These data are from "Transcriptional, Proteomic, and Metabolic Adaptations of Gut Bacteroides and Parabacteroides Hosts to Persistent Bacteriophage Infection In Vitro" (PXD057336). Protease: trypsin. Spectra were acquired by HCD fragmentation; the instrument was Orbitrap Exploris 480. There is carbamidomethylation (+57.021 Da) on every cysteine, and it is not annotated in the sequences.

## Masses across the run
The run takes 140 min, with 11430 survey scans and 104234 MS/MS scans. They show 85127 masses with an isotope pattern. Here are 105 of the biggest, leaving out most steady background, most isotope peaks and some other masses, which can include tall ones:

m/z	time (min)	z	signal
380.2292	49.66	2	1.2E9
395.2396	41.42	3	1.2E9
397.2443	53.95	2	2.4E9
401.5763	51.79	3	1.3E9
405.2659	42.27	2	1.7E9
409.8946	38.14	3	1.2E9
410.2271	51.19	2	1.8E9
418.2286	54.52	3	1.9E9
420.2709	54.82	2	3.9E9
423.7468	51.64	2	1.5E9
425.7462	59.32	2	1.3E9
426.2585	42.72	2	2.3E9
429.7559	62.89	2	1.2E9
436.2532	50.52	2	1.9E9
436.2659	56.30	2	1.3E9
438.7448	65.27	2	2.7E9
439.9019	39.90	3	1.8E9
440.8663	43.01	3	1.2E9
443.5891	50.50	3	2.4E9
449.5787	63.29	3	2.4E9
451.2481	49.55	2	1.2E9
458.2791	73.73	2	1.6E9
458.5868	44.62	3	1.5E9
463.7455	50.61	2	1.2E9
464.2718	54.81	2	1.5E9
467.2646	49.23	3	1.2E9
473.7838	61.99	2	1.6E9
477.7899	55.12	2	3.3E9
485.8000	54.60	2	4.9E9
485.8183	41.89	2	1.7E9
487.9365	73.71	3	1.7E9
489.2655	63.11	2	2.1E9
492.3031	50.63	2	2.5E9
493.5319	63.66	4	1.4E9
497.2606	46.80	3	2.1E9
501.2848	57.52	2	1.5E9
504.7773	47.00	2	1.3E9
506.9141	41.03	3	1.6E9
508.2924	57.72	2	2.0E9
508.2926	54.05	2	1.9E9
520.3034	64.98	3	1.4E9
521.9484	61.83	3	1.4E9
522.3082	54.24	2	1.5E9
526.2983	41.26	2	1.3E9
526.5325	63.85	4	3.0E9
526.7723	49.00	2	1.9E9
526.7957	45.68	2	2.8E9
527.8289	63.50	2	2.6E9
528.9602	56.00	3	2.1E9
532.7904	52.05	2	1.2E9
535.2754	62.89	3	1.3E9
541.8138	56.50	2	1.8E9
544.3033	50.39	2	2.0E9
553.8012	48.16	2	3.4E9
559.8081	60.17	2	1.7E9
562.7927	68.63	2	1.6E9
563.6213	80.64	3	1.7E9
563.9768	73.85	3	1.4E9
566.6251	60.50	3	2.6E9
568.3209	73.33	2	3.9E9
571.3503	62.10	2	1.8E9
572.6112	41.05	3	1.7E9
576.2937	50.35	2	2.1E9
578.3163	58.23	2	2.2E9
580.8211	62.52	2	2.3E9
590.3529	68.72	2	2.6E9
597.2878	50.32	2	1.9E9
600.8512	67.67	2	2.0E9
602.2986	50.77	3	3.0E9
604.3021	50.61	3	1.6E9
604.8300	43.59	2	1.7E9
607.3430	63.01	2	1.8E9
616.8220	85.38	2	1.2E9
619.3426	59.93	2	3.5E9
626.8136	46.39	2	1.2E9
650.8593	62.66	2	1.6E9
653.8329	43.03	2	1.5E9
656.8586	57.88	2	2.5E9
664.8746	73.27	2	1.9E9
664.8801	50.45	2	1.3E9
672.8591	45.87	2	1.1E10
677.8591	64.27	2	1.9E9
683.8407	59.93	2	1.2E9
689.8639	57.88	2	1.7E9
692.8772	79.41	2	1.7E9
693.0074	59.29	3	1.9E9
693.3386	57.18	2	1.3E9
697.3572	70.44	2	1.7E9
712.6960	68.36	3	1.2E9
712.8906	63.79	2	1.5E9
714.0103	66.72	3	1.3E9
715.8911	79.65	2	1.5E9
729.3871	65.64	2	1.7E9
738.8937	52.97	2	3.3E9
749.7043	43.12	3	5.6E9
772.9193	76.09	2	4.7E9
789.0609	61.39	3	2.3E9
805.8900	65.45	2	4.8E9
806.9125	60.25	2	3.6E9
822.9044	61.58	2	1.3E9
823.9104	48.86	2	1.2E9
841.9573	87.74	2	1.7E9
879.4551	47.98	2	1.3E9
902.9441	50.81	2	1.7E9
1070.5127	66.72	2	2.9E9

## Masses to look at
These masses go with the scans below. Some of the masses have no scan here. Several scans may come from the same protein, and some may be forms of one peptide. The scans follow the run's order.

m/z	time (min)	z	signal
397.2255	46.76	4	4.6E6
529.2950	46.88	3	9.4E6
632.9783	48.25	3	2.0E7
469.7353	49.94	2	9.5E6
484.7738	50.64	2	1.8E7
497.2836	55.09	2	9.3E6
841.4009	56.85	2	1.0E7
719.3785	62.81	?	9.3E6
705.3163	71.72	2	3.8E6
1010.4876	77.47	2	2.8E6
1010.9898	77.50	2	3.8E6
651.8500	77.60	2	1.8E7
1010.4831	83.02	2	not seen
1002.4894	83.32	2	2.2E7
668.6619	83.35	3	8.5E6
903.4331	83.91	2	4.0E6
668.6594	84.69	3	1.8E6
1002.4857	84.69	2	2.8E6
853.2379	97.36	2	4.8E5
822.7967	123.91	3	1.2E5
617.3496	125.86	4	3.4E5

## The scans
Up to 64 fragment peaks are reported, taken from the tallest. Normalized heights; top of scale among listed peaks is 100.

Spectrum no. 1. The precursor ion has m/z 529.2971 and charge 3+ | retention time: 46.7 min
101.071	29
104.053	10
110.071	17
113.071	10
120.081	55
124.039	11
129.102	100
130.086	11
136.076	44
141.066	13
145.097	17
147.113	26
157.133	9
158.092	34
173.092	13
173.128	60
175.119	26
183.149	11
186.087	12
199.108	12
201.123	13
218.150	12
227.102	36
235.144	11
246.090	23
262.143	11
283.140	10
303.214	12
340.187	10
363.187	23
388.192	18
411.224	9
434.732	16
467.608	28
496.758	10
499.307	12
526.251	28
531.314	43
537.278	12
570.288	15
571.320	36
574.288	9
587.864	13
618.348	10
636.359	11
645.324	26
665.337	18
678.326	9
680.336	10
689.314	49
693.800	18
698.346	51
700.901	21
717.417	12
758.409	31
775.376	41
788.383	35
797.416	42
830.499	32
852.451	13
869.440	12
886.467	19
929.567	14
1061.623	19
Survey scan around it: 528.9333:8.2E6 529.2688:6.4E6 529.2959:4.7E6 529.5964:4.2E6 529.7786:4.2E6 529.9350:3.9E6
Putative IDs:
1. NAPEIPISKHPNIR (prob. 99%)
Source protein: Dihydroorotase (DW712_01905, A0A414LLF3, Bacteroides intestinalis)
What each peak is: 531.314 y9^2, 158.092 a2, 467.608 y12^3, 175.119 y1, 700.901 y12^2, 1061.623 y9, 110.071 imm(H), 186.087 b2, 636.359 y5, 283.140 b3
Probably mixed in: KPTDGAAGVVYYTDK [z=3] - 147.113 y1, 363.187 y3, 526.251 y4, 570.288 b6, 689.314 y5, 698.346 b8, 788.383 y6, 797.416 b9

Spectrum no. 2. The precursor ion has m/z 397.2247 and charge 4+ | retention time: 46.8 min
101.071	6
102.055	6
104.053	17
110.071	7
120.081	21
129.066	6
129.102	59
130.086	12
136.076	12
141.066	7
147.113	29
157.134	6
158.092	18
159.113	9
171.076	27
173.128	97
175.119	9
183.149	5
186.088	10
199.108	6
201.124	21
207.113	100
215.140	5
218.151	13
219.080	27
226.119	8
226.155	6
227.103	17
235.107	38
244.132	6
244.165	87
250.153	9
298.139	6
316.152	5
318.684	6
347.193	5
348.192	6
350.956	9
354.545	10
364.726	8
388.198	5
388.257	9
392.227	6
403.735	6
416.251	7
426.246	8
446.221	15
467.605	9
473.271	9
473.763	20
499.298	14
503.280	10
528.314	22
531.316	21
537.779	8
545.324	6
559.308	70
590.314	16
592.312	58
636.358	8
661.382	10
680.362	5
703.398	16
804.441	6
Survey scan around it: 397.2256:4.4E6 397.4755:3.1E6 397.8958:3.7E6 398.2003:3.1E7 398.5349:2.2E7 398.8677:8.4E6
Same neutral mass as scan 1, in a different charge state and at about the same time. The peaks in common include that scan's b2, y1, y5, y9^2 and y12^3.
Putative IDs:
1. NAPEIPISKHPNIR (prob. 90%)
Source protein: Dihydroorotase (DW712_01905, A0A414LLF3, Bacteroides intestinalis)
What each peak is: 531.316 y9^2, 158.092 a2, 499.298 y4, 354.545 y9^3, 186.088 b2, 250.153 y4^2, 350.956 y12^4, 467.605 y12^3, 175.119 y1, 636.358 y5, 426.246 y7^2, 110.071 imm(H), 102.055 imm(E), 318.684 y5^2

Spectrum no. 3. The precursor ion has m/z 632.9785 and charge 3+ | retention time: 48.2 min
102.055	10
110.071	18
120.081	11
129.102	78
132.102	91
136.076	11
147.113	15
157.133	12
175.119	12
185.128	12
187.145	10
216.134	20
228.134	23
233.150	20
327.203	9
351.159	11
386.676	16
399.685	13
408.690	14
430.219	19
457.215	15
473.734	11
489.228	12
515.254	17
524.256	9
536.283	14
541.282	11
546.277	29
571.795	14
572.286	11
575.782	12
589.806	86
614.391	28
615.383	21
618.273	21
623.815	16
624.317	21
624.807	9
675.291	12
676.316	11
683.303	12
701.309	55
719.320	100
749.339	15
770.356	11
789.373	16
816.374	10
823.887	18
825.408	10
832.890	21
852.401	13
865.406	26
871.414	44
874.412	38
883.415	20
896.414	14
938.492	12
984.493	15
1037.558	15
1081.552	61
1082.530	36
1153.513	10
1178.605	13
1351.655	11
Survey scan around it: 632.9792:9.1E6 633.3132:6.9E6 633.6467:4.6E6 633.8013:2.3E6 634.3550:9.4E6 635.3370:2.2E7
Putative IDs:
1. SKGSEETPPITSHPESTI (prob. 99%)
Source protein: Dehydrogenase (DWZ32_14335, A0A415N565, Bacteroides intestinalis)
What each peak is: 719.320 b7, 132.102 y1, 589.806 y11^2, 1081.552 y10, 701.309 b7-H2O, 871.414 y8, 874.412 b17-H2O^2, 546.277 y5, 618.273 b6, 832.890 b16^2, 883.415 b17^2, 216.134 b2, 233.150 y2, 823.887 b16-H2O^2, 110.071 imm(H), 789.373 b15^2, 984.493 y9, 457.215 b9^2, 408.690 b8^2, 536.283 int. PITSH, 1178.605 y11, 399.685 b8-H2O^2, 489.228 b5, 351.159 b7-H2O^2, 1351.655 b13, 541.282 y10^2, 102.055 imm(E), 816.374 b8

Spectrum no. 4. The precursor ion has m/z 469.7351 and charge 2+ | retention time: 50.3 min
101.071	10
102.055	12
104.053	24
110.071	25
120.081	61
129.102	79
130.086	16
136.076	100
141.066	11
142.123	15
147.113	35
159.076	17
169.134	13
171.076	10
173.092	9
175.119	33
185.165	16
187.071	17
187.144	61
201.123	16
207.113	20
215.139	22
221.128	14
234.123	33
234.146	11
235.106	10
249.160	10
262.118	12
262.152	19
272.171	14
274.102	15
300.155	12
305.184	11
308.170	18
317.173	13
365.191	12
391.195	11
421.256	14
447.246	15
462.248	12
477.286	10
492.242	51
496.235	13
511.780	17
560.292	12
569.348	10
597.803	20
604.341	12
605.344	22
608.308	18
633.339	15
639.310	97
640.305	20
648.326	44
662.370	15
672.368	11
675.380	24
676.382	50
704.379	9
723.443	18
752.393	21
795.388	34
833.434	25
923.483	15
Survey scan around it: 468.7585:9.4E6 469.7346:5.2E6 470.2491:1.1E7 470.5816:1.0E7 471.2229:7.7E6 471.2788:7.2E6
Putative IDs:
1. ADIFTESR (prob. 90%)
Source protein: Dihydroorotase (DW712_01905, A0A414LLF3, Bacteroides intestinalis)
What each peak is: 639.310 y5, 120.081 imm(F), 492.242 y4, 175.119 y1, 752.393 y6, 262.152 y2, 187.071 b2, 159.076 a2, 300.155 b3, 102.055 imm(E), 391.195 y3

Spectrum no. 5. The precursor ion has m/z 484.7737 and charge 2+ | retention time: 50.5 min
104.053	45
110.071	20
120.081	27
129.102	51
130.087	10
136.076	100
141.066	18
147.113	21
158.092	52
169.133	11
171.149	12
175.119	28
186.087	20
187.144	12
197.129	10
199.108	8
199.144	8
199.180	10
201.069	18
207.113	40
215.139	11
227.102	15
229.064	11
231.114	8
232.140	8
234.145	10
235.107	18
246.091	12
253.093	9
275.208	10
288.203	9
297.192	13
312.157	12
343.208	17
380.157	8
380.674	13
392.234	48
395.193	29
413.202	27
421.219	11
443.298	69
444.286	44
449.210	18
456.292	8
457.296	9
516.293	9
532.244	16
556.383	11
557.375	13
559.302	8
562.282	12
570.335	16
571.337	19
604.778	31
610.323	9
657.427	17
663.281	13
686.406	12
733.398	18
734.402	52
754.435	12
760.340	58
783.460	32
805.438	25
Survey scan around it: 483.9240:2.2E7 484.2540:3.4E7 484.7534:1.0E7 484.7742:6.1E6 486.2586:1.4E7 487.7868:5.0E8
Relative to scan 1, the neutral mass is about 617.34 Da lighter. Shared peaks include scan 1's b2. Moved by the same mass, divided by the ion's charge: scan 1's y9 to 444.286 (y4 here), y12^2 to 392.234 (y7^2 here).
Putative IDs:
1. NAPEIPISK (prob. 99%)
Source protein: Dihydroorotase (DW712_01905, A0A414LLF3, Bacteroides intestinalis)
What each peak is: 158.092 a2, 129.102 y1-H2O, 392.234 y7^2, 444.286 y4, 783.460 y7, 147.113 y1, 186.087 b2, 686.406 y6, 130.087 y1-NH3, 234.145 y2

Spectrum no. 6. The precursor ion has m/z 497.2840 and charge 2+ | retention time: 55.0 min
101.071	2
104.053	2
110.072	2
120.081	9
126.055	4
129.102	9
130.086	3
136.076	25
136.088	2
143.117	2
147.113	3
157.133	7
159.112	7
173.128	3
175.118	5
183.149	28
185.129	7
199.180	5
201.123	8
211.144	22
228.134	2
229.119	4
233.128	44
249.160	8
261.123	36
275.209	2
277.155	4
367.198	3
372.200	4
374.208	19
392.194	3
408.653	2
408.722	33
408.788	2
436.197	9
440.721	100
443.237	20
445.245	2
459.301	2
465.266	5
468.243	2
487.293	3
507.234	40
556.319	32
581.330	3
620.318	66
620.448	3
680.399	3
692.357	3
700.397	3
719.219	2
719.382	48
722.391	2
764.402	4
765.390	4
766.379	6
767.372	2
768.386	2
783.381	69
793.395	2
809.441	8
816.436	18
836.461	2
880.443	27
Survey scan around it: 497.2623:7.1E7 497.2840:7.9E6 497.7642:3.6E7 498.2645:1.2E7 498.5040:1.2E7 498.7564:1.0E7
Putative IDs:
1. IAEVLTYGK (prob. 90%)
Source protein: Dihydroorotase (DW712_01905, A0A414LLF3, Bacteroides intestinalis)
What each peak is: 136.076 imm(Y), 129.102 y1-H2O, 809.441 y7, 185.129 b2, 157.133 a2, 367.198 y3, 581.330 y5, 680.399 y6, 130.086 y1-NH3, 147.113 y1, 468.243 y4
Probably mixed in: LPYLANM[Oxidation]R [z=2] - 175.118 y1, 211.144 b2, 374.208 b3, 436.197 y3, 487.293 b4, 507.234 y4, 620.318 y5, 783.381 y6

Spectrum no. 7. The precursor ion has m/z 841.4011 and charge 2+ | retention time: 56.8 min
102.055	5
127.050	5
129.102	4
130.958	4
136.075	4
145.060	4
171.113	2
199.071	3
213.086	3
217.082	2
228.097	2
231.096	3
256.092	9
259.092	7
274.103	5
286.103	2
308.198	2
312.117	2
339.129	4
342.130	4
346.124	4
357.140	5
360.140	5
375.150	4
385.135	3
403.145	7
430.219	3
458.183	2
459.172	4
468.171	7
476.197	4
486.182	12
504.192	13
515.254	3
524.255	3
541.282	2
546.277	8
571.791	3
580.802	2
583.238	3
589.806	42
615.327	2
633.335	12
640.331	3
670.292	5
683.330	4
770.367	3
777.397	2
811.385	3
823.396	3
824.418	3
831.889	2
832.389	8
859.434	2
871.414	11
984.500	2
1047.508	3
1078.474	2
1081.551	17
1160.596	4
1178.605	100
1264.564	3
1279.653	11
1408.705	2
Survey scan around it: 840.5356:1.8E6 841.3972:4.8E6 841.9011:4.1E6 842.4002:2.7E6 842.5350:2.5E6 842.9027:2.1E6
Compared with scan 3, the neutral mass is about 215.13 Da lighter. Shared peaks include scan 3's y5, y8, y9, y10, y10^2, y11 and y11^2. Shifted by that mass: that scan's b5 to 274.103 (b3 here), b6 to 403.145 (b4 here), b7 to 504.192 (b5 here).
Putative IDs:
1. GSEETPPITSHPESTI (prob. 99%)
Source protein: Dehydrogenase (DWZ32_14335, A0A415N565, Bacteroides intestinalis)
What each peak is: 1178.605 y11, 589.806 y11^2, 1081.551 y10, 504.192 b5, 486.182 b5-H2O, 633.335 int. PPITSH, 1279.653 y12, 871.414 y8, 256.092 b3-H2O, 832.389 prec-H2O^2, 546.277 y5, 259.092 int. EE, 403.145 b4, 127.050 b2-H2O, 360.140 int. EET, 274.103 b3, 102.055 imm(E), 1160.596 y11-H2O, 342.130 int. EET-H2O, 346.124 int. SEE, 375.150 a4, 683.330 y6, 145.060 b2, 476.197 a5, 583.238 b6-H2O, 231.096 int. ET, 770.367 y7, 385.135 b4-H2O, 640.331 y12^2, 199.071 int. SE-H2O, 213.086 int. ET-H2O, 811.385 b8, 1408.705 y13, 217.082 int. SE, 541.282 y10^2, 308.198 int. PPI, 984.500 y9, 580.802 y11-H2O^2

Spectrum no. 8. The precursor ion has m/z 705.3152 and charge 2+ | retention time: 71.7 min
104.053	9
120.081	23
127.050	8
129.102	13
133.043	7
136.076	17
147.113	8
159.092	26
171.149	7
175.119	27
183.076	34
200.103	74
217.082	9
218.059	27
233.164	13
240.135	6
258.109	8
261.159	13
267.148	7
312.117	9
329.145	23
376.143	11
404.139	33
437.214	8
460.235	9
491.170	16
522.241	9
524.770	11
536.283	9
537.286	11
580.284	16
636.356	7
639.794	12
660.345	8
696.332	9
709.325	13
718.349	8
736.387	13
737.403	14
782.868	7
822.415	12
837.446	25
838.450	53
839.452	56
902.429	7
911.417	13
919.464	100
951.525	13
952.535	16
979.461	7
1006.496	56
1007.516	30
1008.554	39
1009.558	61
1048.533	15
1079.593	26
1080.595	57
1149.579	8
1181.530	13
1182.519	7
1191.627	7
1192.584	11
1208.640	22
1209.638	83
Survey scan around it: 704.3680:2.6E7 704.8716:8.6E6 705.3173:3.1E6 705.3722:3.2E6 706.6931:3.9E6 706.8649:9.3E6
Putative IDs:
1. CGWSPLEGNSFR (prob. 99%)
Source protein: Dihydroorotase (DW712_01905, A0A414LLF3, Bacteroides intestinalis)
What each peak is: 919.464 y8, 1006.496 y9, 404.139 b3, 218.059 b2, 175.119 y1, 159.092 imm(W), 120.081 imm(F), 491.170 b4, 580.284 y5, 709.325 y6, 822.415 y7, 1192.584 y10, 376.143 a3, 460.235 y8^2, 133.043 a1, 902.429 y8-NH3
Probably mixed in: AQEAGITTVVFDR [z=2] - 200.103 b2, 329.145 b3, 437.214 y3, 536.283 y4, 837.446 y7

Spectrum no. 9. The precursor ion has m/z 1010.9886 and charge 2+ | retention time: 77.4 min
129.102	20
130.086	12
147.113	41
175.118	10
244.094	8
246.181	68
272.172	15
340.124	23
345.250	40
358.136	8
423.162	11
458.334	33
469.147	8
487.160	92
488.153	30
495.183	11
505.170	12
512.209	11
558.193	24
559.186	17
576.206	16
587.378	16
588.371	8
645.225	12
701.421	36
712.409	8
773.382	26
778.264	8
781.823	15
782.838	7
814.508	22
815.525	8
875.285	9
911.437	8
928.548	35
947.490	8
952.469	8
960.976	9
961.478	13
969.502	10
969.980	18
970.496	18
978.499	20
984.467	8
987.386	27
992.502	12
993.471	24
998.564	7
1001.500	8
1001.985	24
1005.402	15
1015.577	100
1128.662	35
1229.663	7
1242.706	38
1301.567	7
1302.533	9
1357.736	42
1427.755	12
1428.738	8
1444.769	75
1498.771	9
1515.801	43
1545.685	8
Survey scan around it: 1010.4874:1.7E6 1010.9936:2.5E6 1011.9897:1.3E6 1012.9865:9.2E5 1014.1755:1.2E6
Putative IDs:
1. EGGNM[Oxidation]ASDNLSNLNELVVK via the M+1 peak (prob. 90%)
Source protein: a variant or close relative of MFS transporter (DWW10_13800, A0A412Y4Q2, Bacteroides intestinalis)
What each peak is: 1015.577 y9, 487.160 b5-H2O, 1444.769 y13, 246.181 y2, 1515.801 y14, 1357.736 y12, 147.113 y1, 345.250 y3, 1242.706 y11, 701.421 y6, 1128.662 y10, 928.548 y8, 458.334 y4, 987.386 b10-H2O, 1001.985 prec-NH3^2, 558.193 b6-H2O, 340.124 b4-H2O, 814.508 y7, 129.102 y1-H2O, 559.186 b6-NH3, 576.206 b6, 587.378 y5, 1005.402 b10, 130.086 y1-NH3, 505.170 b5, 645.225 b7-H2O, 1427.755 y13-NH3, 512.209 b6-CH4SO, 1302.533 b13-NH3, 1498.771 y14-NH3, 875.285 b9-NH3, 244.094 b3, 358.136 b4, 778.264 b8, 998.564 y9-NH3

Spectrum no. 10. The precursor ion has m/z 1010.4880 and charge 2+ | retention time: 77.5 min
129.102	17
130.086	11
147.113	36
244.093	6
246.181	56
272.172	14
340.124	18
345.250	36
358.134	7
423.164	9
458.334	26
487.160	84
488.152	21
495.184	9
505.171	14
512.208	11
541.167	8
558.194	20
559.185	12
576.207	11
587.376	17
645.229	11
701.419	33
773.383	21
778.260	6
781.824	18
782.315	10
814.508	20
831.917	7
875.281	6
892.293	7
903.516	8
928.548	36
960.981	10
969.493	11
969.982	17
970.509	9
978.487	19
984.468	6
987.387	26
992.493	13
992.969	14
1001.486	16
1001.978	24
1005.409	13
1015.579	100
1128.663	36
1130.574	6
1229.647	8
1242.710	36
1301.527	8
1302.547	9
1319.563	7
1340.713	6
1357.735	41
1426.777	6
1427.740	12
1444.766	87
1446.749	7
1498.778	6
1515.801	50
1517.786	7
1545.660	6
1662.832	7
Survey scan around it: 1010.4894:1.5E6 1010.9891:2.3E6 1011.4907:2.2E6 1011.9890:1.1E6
Putative IDs:
1. EGGNM[Oxidation]ASDNLSNLNELVVK (prob. 99%)
Source protein: a variant or close relative of MFS transporter (DWW10_13800, A0A412Y4Q2, Bacteroides intestinalis)
What each peak is: 1015.579 y9, 1444.766 y13, 487.160 b5-H2O, 246.181 y2, 1515.801 y14, 1357.735 y12, 1242.710 y11, 1128.663 y10, 345.250 y3, 147.113 y1, 928.548 y8, 701.419 y6, 458.334 y4, 987.387 b10-H2O, 1001.978 prec-NH3^2, 558.194 b6-H2O, 814.508 y7, 978.487 prec-CH4SO^2, 340.124 b4-H2O, 587.376 y5, 129.102 y1-H2O, 1001.486 prec-H2O^2, 505.171 b5, 559.185 b6-NH3, 1427.740 y13-NH3, 130.086 y1-NH3, 576.207 b6, 512.208 b6-CH4SO, 645.229 b7-H2O, 358.134 b4, 1319.563 b13, 1662.832 y15, 831.917 y15^2, 1498.778 y14-NH3, 778.260 b8, 1340.713 y12-NH3, 244.093 b3, 875.281 b9-NH3

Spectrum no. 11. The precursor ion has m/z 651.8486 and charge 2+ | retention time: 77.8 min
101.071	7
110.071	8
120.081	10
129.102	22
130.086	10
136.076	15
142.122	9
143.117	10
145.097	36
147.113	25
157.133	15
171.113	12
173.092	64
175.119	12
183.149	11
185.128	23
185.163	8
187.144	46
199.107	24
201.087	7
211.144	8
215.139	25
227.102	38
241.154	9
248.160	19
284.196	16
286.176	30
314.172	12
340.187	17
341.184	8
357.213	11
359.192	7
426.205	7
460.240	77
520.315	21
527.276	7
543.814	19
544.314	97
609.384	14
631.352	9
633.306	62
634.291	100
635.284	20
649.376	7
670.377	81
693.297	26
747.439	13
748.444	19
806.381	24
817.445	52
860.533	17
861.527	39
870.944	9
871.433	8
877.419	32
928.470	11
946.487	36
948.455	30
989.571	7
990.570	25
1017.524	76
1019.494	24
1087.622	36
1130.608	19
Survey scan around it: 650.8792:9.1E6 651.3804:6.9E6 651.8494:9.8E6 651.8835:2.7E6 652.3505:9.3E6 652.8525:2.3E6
Putative IDs:
1. TAIAEFPLPDTK (prob. 90%)
What each peak is: 670.377 y6, 460.240 y4, 1017.524 y9, 173.092 b2, 817.445 y7, 145.097 a2, 946.487 y8, 286.176 b3, 147.113 y1, 129.102 y1-H2O, 248.160 y2, 1130.608 y10, 314.172 int. IAE, 928.470 y8-H2O, 357.213 b4, 130.086 y1-NH3, 120.081 imm(F)

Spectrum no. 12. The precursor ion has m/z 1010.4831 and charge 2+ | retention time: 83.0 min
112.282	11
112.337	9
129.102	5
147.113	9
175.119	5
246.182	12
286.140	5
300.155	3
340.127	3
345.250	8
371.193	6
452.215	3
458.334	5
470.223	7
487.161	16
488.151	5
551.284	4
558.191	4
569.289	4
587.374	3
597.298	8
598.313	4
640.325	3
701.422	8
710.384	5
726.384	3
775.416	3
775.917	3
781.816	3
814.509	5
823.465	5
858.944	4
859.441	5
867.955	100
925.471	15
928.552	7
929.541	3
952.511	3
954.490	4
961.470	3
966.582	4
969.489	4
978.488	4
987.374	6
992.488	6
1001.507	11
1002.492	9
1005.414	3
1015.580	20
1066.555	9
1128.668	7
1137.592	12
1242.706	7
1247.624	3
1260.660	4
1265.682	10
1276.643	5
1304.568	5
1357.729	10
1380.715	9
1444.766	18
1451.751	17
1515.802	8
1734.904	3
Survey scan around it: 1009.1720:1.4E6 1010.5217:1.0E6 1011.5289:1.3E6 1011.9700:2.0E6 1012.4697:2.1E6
The same precursor as scan 10, but 6 min later. The peaks in common include scan 10's y7, y8, y9, y10, y11, y12, y13 and y14.
Putative IDs:
1. EGGNM[Oxidation]ASDNLSNLNELVVK (prob. 99%)
Source protein: a variant or close relative of MFS transporter (DWW10_13800, A0A412Y4Q2, Bacteroides intestinalis)
What each peak is: 1015.580 y9, 1444.766 y13, 487.161 b5-H2O, 246.182 y2, 1357.729 y12, 147.113 y1, 1515.802 y14, 345.250 y3, 701.422 y6, 1242.706 y11, 928.552 y8, 1128.668 y10, 987.374 b10-H2O, 129.102 y1-H2O, 458.334 y4, 814.509 y7, 488.151 b5-NH3, 978.488 prec-CH4SO^2, 558.191 b6-H2O, 587.374 y5, 340.127 b4-H2O
Probably mixed in: AVDPSVADKANELISTYAR [z=2] - 175.119 y1, 286.140 b3, 470.223 b5, 597.298 y5, 710.384 y6, 823.465 y7, 952.511 y8, 954.490 b10, 1066.555 y9, 1137.592 y10, 1265.682 y11, 1380.715 y12, 1451.751 y13, 1734.904 y16

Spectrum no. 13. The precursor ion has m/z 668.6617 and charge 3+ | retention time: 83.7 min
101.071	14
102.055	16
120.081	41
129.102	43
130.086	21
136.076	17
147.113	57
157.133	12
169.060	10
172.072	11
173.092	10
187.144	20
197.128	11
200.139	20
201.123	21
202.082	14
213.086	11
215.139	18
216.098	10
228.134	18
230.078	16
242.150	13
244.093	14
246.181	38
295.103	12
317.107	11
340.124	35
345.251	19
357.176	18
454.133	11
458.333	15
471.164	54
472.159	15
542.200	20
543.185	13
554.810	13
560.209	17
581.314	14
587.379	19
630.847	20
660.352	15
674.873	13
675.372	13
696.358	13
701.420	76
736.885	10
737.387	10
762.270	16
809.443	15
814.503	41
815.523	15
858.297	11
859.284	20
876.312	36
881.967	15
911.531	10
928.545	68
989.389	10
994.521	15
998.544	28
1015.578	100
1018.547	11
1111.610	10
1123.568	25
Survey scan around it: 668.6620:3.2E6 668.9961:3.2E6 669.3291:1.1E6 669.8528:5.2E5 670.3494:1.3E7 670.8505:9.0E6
Against scan 12, the neutral mass is about 15.99 Da lighter. The peaks in common include scan 12's y2, y3, y4, y5, y6, y7, y8 and y9.
Putative IDs:
1. EGGNMASDNLSNLNELVVK (prob. 99%)
Source protein: a variant or close relative of MFS transporter (DWW10_13800, A0A412Y4Q2, Bacteroides intestinalis)
What each peak is: 1015.578 y9, 701.420 y6, 928.545 y8, 147.113 y1, 471.164 b5-H2O, 129.102 y1-H2O, 814.503 y7, 246.181 y2, 876.312 b9, 340.124 b4-H2O, 998.544 y9-NH3, 201.123 int. LS, 130.086 y1-NH3, 859.284 b9-NH3, 200.139 int. NL-CO, 542.200 b6-H2O, 345.251 y3, 587.379 y5, 228.134 int. NL, 357.176 int. LNE, 560.209 b6, 102.055 a1, 762.270 b8, 230.078 int. DN, 458.333 y4, 202.082 int. SN, 244.093 b3, 543.185 b6-NH3, 172.072 int. GN, 858.297 b9-H2O, 317.107 int. SDN, 169.060 b2-H2O, 989.389 b10, 216.098 a3
Probably mixed in: LTENAIDYLTGK [z=2] - 215.139 b2, 696.358 y6, 809.443 y7, 994.521 y9, 1123.568 y10

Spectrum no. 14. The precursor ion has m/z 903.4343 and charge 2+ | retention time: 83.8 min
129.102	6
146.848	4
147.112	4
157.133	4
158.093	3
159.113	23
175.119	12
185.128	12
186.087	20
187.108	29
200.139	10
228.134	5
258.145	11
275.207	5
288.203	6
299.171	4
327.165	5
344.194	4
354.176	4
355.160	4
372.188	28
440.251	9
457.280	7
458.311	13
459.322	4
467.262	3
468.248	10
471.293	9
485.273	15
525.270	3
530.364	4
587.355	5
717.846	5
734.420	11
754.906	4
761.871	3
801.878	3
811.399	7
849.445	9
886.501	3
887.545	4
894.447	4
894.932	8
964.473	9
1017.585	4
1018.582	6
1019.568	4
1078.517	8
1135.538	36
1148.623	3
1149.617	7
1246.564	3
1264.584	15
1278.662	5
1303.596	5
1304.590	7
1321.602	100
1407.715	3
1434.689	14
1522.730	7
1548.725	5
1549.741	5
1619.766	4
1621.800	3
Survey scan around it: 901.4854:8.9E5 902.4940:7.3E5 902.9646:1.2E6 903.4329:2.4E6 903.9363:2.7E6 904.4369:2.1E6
Putative IDs:
1. SVANIGEGNDDFEGLIR (prob. 99%)
Source protein: Tetratricopeptide repeat protein (HMPREF2531_01712, A0A139LKZ7, Bacteroides intestinalis)
What each peak is: 1321.602 y12, 1135.538 y10, 187.108 b2, 372.188 b4, 159.113 a2, 186.087 int. AN, 1264.584 y11, 485.273 b5, 1434.689 y13, 458.311 y4, 175.119 y1, 258.145 b3, 734.420 y6, 200.139 int. NI-CO, 468.248 b5-NH3, 849.445 y7, 964.473 y8, 1078.517 y9, 457.280 a5, 1304.590 y12-H2O iso1, 288.203 y2, 228.134 int. NI, 717.846 y13^2, 1549.741 y14 iso1, 587.355 y5, 1548.725 y14, 1303.596 y12-H2O, 299.171 int. ANI, 355.160 b4-NH3, 1619.766 y15, 354.176 b4-H2O, 344.194 a4, 525.270 b6-NH3, 801.878 y15-NH3^2, 1246.564 y11-H2O, 467.262 b5-H2O, 158.093 y1-NH3

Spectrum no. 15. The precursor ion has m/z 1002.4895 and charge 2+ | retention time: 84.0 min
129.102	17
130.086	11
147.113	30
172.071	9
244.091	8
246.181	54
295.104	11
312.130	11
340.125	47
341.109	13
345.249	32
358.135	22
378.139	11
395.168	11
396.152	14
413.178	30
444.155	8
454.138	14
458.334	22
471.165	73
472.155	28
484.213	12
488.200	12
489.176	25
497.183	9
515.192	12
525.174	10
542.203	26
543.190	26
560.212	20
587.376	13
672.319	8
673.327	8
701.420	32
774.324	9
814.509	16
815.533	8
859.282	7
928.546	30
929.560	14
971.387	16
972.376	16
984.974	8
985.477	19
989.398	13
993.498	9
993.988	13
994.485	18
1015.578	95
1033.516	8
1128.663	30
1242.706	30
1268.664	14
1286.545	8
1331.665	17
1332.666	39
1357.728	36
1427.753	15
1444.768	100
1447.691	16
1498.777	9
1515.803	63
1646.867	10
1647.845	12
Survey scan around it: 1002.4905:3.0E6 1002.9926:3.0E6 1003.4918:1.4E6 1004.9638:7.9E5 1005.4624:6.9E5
The same neutral mass as scan 13, at another charge and at about the same time. Shared peaks include scan 13's y2, y3, y4, y5, y6, y7, y8 and y9.
Putative IDs:
1. EGGNMASDNLSNLNELVVK (prob. 99%)
Source protein: a variant or close relative of MFS transporter (DWW10_13800, A0A412Y4Q2, Bacteroides intestinalis)
What each peak is: 1444.768 y13, 1015.578 y9, 471.165 b5-H2O, 1515.803 y14, 246.181 y2, 340.125 b4-H2O, 1357.728 y12, 345.249 y3, 701.420 y6, 147.113 y1, 1128.663 y10, 1242.706 y11, 928.546 y8, 543.190 b6-NH3, 542.203 b6-H2O, 489.176 b5, 458.334 y4, 358.135 b4, 560.212 b6, 129.102 y1-H2O, 814.509 y7, 972.376 b10-NH3, 971.387 b10-H2O, 587.376 y5, 989.398 b10, 341.109 b4-NH3, 130.086 y1-NH3, 1498.777 y14-NH3, 172.071 int. GN, 244.091 b3, 859.282 b9-NH3

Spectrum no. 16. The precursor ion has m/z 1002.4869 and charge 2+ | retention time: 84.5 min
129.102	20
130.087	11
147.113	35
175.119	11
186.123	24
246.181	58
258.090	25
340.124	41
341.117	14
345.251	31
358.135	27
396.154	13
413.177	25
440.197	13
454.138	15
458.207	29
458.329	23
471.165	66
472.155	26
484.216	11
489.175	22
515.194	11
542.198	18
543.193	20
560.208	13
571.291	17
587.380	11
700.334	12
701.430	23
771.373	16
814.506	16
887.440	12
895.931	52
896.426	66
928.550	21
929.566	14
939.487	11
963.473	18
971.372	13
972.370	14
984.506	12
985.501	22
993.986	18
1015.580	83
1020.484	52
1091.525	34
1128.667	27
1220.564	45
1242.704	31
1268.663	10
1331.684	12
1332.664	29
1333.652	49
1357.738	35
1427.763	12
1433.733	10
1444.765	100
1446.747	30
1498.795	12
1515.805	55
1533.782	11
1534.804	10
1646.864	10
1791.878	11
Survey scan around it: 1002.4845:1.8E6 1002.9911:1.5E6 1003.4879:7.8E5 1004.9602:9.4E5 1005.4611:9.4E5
Same neutral mass as scan 13, in a different charge state. Shared peaks include scan 13's y2, y3, y4, y5, y6, y7, y8 and y9.
Putative IDs:
1. EGGNMASDNLSNLNELVVK (prob. 99%)
Source protein: a variant or close relative of MFS transporter (DWW10_13800, A0A412Y4Q2, Bacteroides intestinalis)
What each peak is: 1444.765 y13, 1015.580 y9, 471.165 b5-H2O, 246.181 y2, 1515.805 y14, 340.124 b4-H2O, 147.113 y1, 1357.738 y12, 345.251 y3, 1242.704 y11, 1128.667 y10, 358.135 b4, 472.155 b5-NH3, 701.430 y6, 458.329 y4, 489.175 b5, 928.550 y8, 129.102 y1-H2O, 543.193 b6-NH3, 993.986 prec-NH3^2, 542.198 b6-H2O, 814.506 y7, 972.370 b10-NH3, 560.208 b6, 1498.795 y14-NH3, 1427.763 y13-NH3, 130.087 y1-NH3, 587.380 y5, 1646.864 y15

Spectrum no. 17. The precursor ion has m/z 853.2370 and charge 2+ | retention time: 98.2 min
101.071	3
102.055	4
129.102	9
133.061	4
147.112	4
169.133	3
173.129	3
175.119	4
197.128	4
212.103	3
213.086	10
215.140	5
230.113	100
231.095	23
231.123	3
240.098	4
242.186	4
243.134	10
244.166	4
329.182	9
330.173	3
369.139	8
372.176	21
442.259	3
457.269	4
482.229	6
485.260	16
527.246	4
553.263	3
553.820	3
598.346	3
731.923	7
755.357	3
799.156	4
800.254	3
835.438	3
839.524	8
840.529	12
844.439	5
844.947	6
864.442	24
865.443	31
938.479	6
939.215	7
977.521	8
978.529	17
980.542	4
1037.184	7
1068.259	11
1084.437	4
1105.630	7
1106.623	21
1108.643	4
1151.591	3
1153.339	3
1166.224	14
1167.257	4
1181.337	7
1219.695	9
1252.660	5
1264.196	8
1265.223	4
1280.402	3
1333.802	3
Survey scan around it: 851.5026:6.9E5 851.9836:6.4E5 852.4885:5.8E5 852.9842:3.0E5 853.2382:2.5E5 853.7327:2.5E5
Putative IDs: no confident match
Part of the spectrum fits: IEELIKLPYLANMR [z=2] - 175.119 y1, 243.134 b2, 372.176 b3, 485.260 b4, 598.346 b5, 839.524 b7, 864.442 y7, 977.521 y8

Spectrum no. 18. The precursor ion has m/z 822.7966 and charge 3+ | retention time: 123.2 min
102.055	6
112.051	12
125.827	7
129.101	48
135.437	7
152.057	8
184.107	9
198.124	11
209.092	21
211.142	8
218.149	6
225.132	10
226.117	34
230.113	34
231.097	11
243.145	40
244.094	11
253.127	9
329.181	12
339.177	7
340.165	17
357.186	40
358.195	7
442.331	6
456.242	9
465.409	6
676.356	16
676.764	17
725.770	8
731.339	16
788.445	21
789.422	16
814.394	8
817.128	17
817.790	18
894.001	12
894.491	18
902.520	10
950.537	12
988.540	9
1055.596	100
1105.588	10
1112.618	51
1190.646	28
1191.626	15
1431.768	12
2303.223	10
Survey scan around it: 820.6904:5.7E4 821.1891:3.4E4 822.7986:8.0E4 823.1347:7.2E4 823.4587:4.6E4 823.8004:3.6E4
Putative IDs:
1. NKNPLIILESADKQLLGQICAK (prob. 90%)
Source protein: Large ribosomal subunit protein uL6 (rplF, A6LEH6, Parabacteroides distasonis)
What each peak is: 1055.596 y19^2, 1112.618 y20^2, 129.101 y1-H2O, 243.145 b2, 357.186 b3, 226.117 b2-NH3, 340.165 b3-NH3, 817.128 prec-NH3^3, 676.356 y6, 789.422 y7, 1431.768 y13, 894.001 y16^2, 950.537 y17^2, 2303.223 b21-NH3, 225.132 b2-H2O, 902.520 y8, 211.142 int. PL, 339.177 b3-H2O, 102.055 imm(E), 218.149 y2

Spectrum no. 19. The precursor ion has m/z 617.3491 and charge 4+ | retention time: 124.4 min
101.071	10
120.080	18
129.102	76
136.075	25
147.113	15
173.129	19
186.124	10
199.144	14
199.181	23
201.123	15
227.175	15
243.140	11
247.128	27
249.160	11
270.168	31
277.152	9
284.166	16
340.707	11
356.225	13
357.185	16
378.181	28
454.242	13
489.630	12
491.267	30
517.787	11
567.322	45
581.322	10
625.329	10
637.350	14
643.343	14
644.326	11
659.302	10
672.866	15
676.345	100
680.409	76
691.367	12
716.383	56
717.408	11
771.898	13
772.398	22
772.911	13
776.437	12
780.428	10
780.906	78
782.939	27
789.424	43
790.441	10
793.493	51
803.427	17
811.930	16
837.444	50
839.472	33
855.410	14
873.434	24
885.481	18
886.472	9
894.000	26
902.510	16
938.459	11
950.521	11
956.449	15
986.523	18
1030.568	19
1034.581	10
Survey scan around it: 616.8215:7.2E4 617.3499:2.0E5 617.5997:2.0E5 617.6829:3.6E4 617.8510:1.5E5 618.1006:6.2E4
Same neutral mass as scan 18, at another charge. Recurring here: that scan's b3, y6, y7, y8, y16^2 and y17^2.
Putative IDs:
1. NKNPLIILESADKQLLGQICAK (prob. 99%)
Source protein: Large ribosomal subunit protein uL6 (rplF, A6LEH6, Parabacteroides distasonis)
What each peak is: 676.345 y6, 780.906 y14^2, 680.409 b6, 129.102 y1-H2O, 716.383 y13^2, 793.493 b7, 837.444 y15^2, 567.322 b5, 789.424 y7, 839.472 b15^2, 491.267 y4, 378.181 y3, 782.939 b14^2, 894.000 y16^2, 199.181 int. LI-CO, 772.398 y7-NH3, 1030.568 y9, 885.481 y8-NH3, 902.510 y8, 284.166 b5^2, 357.185 b3, 201.123 y2-NH3, 147.113 y1, 672.866 y12^2, 227.175 int. LI, 637.350 y11^2, 454.242 b4, 771.898 y14-H2O^2, 950.521 y17^2, 340.707 b6^2, 101.071 imm(Q)

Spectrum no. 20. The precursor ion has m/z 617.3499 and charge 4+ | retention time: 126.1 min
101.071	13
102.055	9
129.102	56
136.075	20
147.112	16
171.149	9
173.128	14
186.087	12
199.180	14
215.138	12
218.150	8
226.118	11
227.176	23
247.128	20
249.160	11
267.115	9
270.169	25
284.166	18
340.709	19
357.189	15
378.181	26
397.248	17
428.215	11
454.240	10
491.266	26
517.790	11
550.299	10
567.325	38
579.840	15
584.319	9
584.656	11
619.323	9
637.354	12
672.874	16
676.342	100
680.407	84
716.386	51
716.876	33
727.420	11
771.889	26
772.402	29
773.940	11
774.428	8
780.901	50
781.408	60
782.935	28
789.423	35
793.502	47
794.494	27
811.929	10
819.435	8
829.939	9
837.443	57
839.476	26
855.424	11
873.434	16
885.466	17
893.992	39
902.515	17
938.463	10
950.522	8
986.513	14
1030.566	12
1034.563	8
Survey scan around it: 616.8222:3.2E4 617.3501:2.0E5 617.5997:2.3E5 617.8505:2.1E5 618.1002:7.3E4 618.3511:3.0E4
Same neutral mass as scan 18, at another charge, but 3 min later. Shared peaks include scan 18's b3, y2, y6, y7, y8, y16^2 and y17^2.
Putative IDs:
1. NKNPLIILESADKQLLGQICAK (prob. 99%)
Source protein: Large ribosomal subunit protein uL6 (rplF, A6LEH6, Parabacteroides distasonis)
What each peak is: 676.342 y6, 680.407 b6, 781.408 y14^2 iso1, 837.443 y15^2, 129.102 y1-H2O, 716.386 y13^2, 780.901 y14^2, 793.502 b7, 893.992 y16^2, 567.325 b5, 789.423 y7, 772.402 y7-NH3, 782.935 b14^2, 491.266 y4, 378.181 y3, 771.889 y14-H2O^2, 839.476 b15^2, 227.176 int. LI, 340.709 b6^2, 284.166 b5^2, 902.515 y8, 885.466 y16-NH3^2, 397.248 b7^2, 672.874 y12^2, 147.112 y1, 579.840 y10^2, 357.189 b3, 199.180 int. LI-CO, 101.071 imm(Q), 637.354 y11^2, 186.087 int. GQ, 1030.566 y9, 773.940 b14-H2O^2, 226.118 b2-NH3, 454.240 b4, 550.299 b5-NH3, 102.055 imm(E), 619.323 y5, 950.522 y17^2, 774.428 b14-NH3^2, 218.150 y2

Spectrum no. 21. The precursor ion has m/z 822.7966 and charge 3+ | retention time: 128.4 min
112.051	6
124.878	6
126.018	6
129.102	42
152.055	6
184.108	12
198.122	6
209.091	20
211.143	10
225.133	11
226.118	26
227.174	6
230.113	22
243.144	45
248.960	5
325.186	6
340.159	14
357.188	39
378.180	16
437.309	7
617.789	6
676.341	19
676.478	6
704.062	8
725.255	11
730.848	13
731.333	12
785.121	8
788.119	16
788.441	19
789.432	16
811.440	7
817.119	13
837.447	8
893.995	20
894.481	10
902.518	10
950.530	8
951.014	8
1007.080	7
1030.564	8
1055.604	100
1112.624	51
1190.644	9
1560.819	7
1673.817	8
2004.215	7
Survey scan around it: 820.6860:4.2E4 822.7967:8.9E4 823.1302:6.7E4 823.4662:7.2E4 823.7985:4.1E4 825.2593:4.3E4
Same precursor as scan 18, but 5 min later. Shared peaks include scan 18's b3, y6, y7, y8, y16^2, y17^2, y19^2 and y20^2.
Putative IDs:
1. NKNPLIILESADKQLLGQICAK (prob. 99%)
Source protein: Large ribosomal subunit protein uL6 (rplF, A6LEH6, Parabacteroides distasonis)
What each peak is: 1055.604 y19^2, 1112.624 y20^2, 243.144 b2, 129.102 y1-H2O, 357.188 b3, 226.118 b2-NH3, 893.995 y16^2, 676.341 y6, 789.432 y7, 378.180 y3, 340.159 b3-NH3, 817.119 prec-NH3^3, 225.133 b2-H2O, 211.143 int. PL, 902.518 y8, 950.530 y17^2, 837.447 y15^2, 1030.564 y9, 1560.819 y14, 437.309 int. PLII, 1007.080 y18^2, 227.174 int. LI, 325.186 int. NPL

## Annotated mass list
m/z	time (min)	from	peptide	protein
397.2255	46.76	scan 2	NAPEIPISKHPNIR	Dihydroorotase (A0A414LLF3)
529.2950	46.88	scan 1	NAPEIPISKHPNIR	Dihydroorotase (A0A414LLF3)
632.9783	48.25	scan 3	SKGSEETPPITSHPESTI	Dehydrogenase (A0A415N565)
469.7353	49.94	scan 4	ADIFTESR	Dihydroorotase (A0A414LLF3)
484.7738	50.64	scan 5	NAPEIPISK	Dihydroorotase (A0A414LLF3)
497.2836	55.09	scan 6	IAEVLTYGK	Dihydroorotase (A0A414LLF3)
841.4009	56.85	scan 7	GSEETPPITSHPESTI	Dehydrogenase (A0A415N565)
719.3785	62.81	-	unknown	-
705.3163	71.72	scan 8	CGWSPLEGNSFR	Dihydroorotase (A0A414LLF3)
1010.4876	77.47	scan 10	EGGNM[Oxidation]ASDNLSNLNELVVK	a variant or close relative of MFS transporter (A0A412Y4Q2)
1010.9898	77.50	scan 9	EGGNM[Oxidation]ASDNLSNLNELVVK via the M+1 peak	a variant or close relative of MFS transporter (A0A412Y4Q2)
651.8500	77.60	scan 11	TAIAEFPLPDTK	-
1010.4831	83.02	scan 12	EGGNM[Oxidation]ASDNLSNLNELVVK	a variant or close relative of MFS transporter (A0A412Y4Q2)
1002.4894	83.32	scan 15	EGGNMASDNLSNLNELVVK	a variant or close relative of MFS transporter (A0A412Y4Q2)
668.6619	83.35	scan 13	EGGNMASDNLSNLNELVVK	a variant or close relative of MFS transporter (A0A412Y4Q2)
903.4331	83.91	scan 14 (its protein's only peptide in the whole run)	SVANIGEGNDDFEGLIR	Tetratricopeptide repeat protein (A0A139LKZ7) (rests on one peptide)
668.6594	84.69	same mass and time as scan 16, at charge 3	EGGNMASDNLSNLNELVVK	a variant or close relative of MFS transporter (A0A412Y4Q2)
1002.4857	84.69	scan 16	EGGNMASDNLSNLNELVVK	a variant or close relative of MFS transporter (A0A412Y4Q2)
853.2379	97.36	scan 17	unknown	-
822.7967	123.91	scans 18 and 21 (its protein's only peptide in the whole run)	NKNPLIILESADKQLLGQICAK	rplF (rests on one peptide)
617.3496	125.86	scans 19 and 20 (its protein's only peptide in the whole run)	NKNPLIILESADKQLLGQICAK	rplF (rests on one peptide)

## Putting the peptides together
- Scans 1, 2, 4, 5, 6 and 8: 5 peptides of Dihydroorotase (DW712_01905, A0A414LLF3, Bacteroides intestinalis). These scans cover residues 29-37, 74-81, 200-213 and 405-416 of its 448 residues.
- Scans 3 and 7: 2 peptides of Dehydrogenase (DWZ32_14335, A0A415N565, Bacteroides intestinalis). These scans cover residues 42-59 of its 59 residues.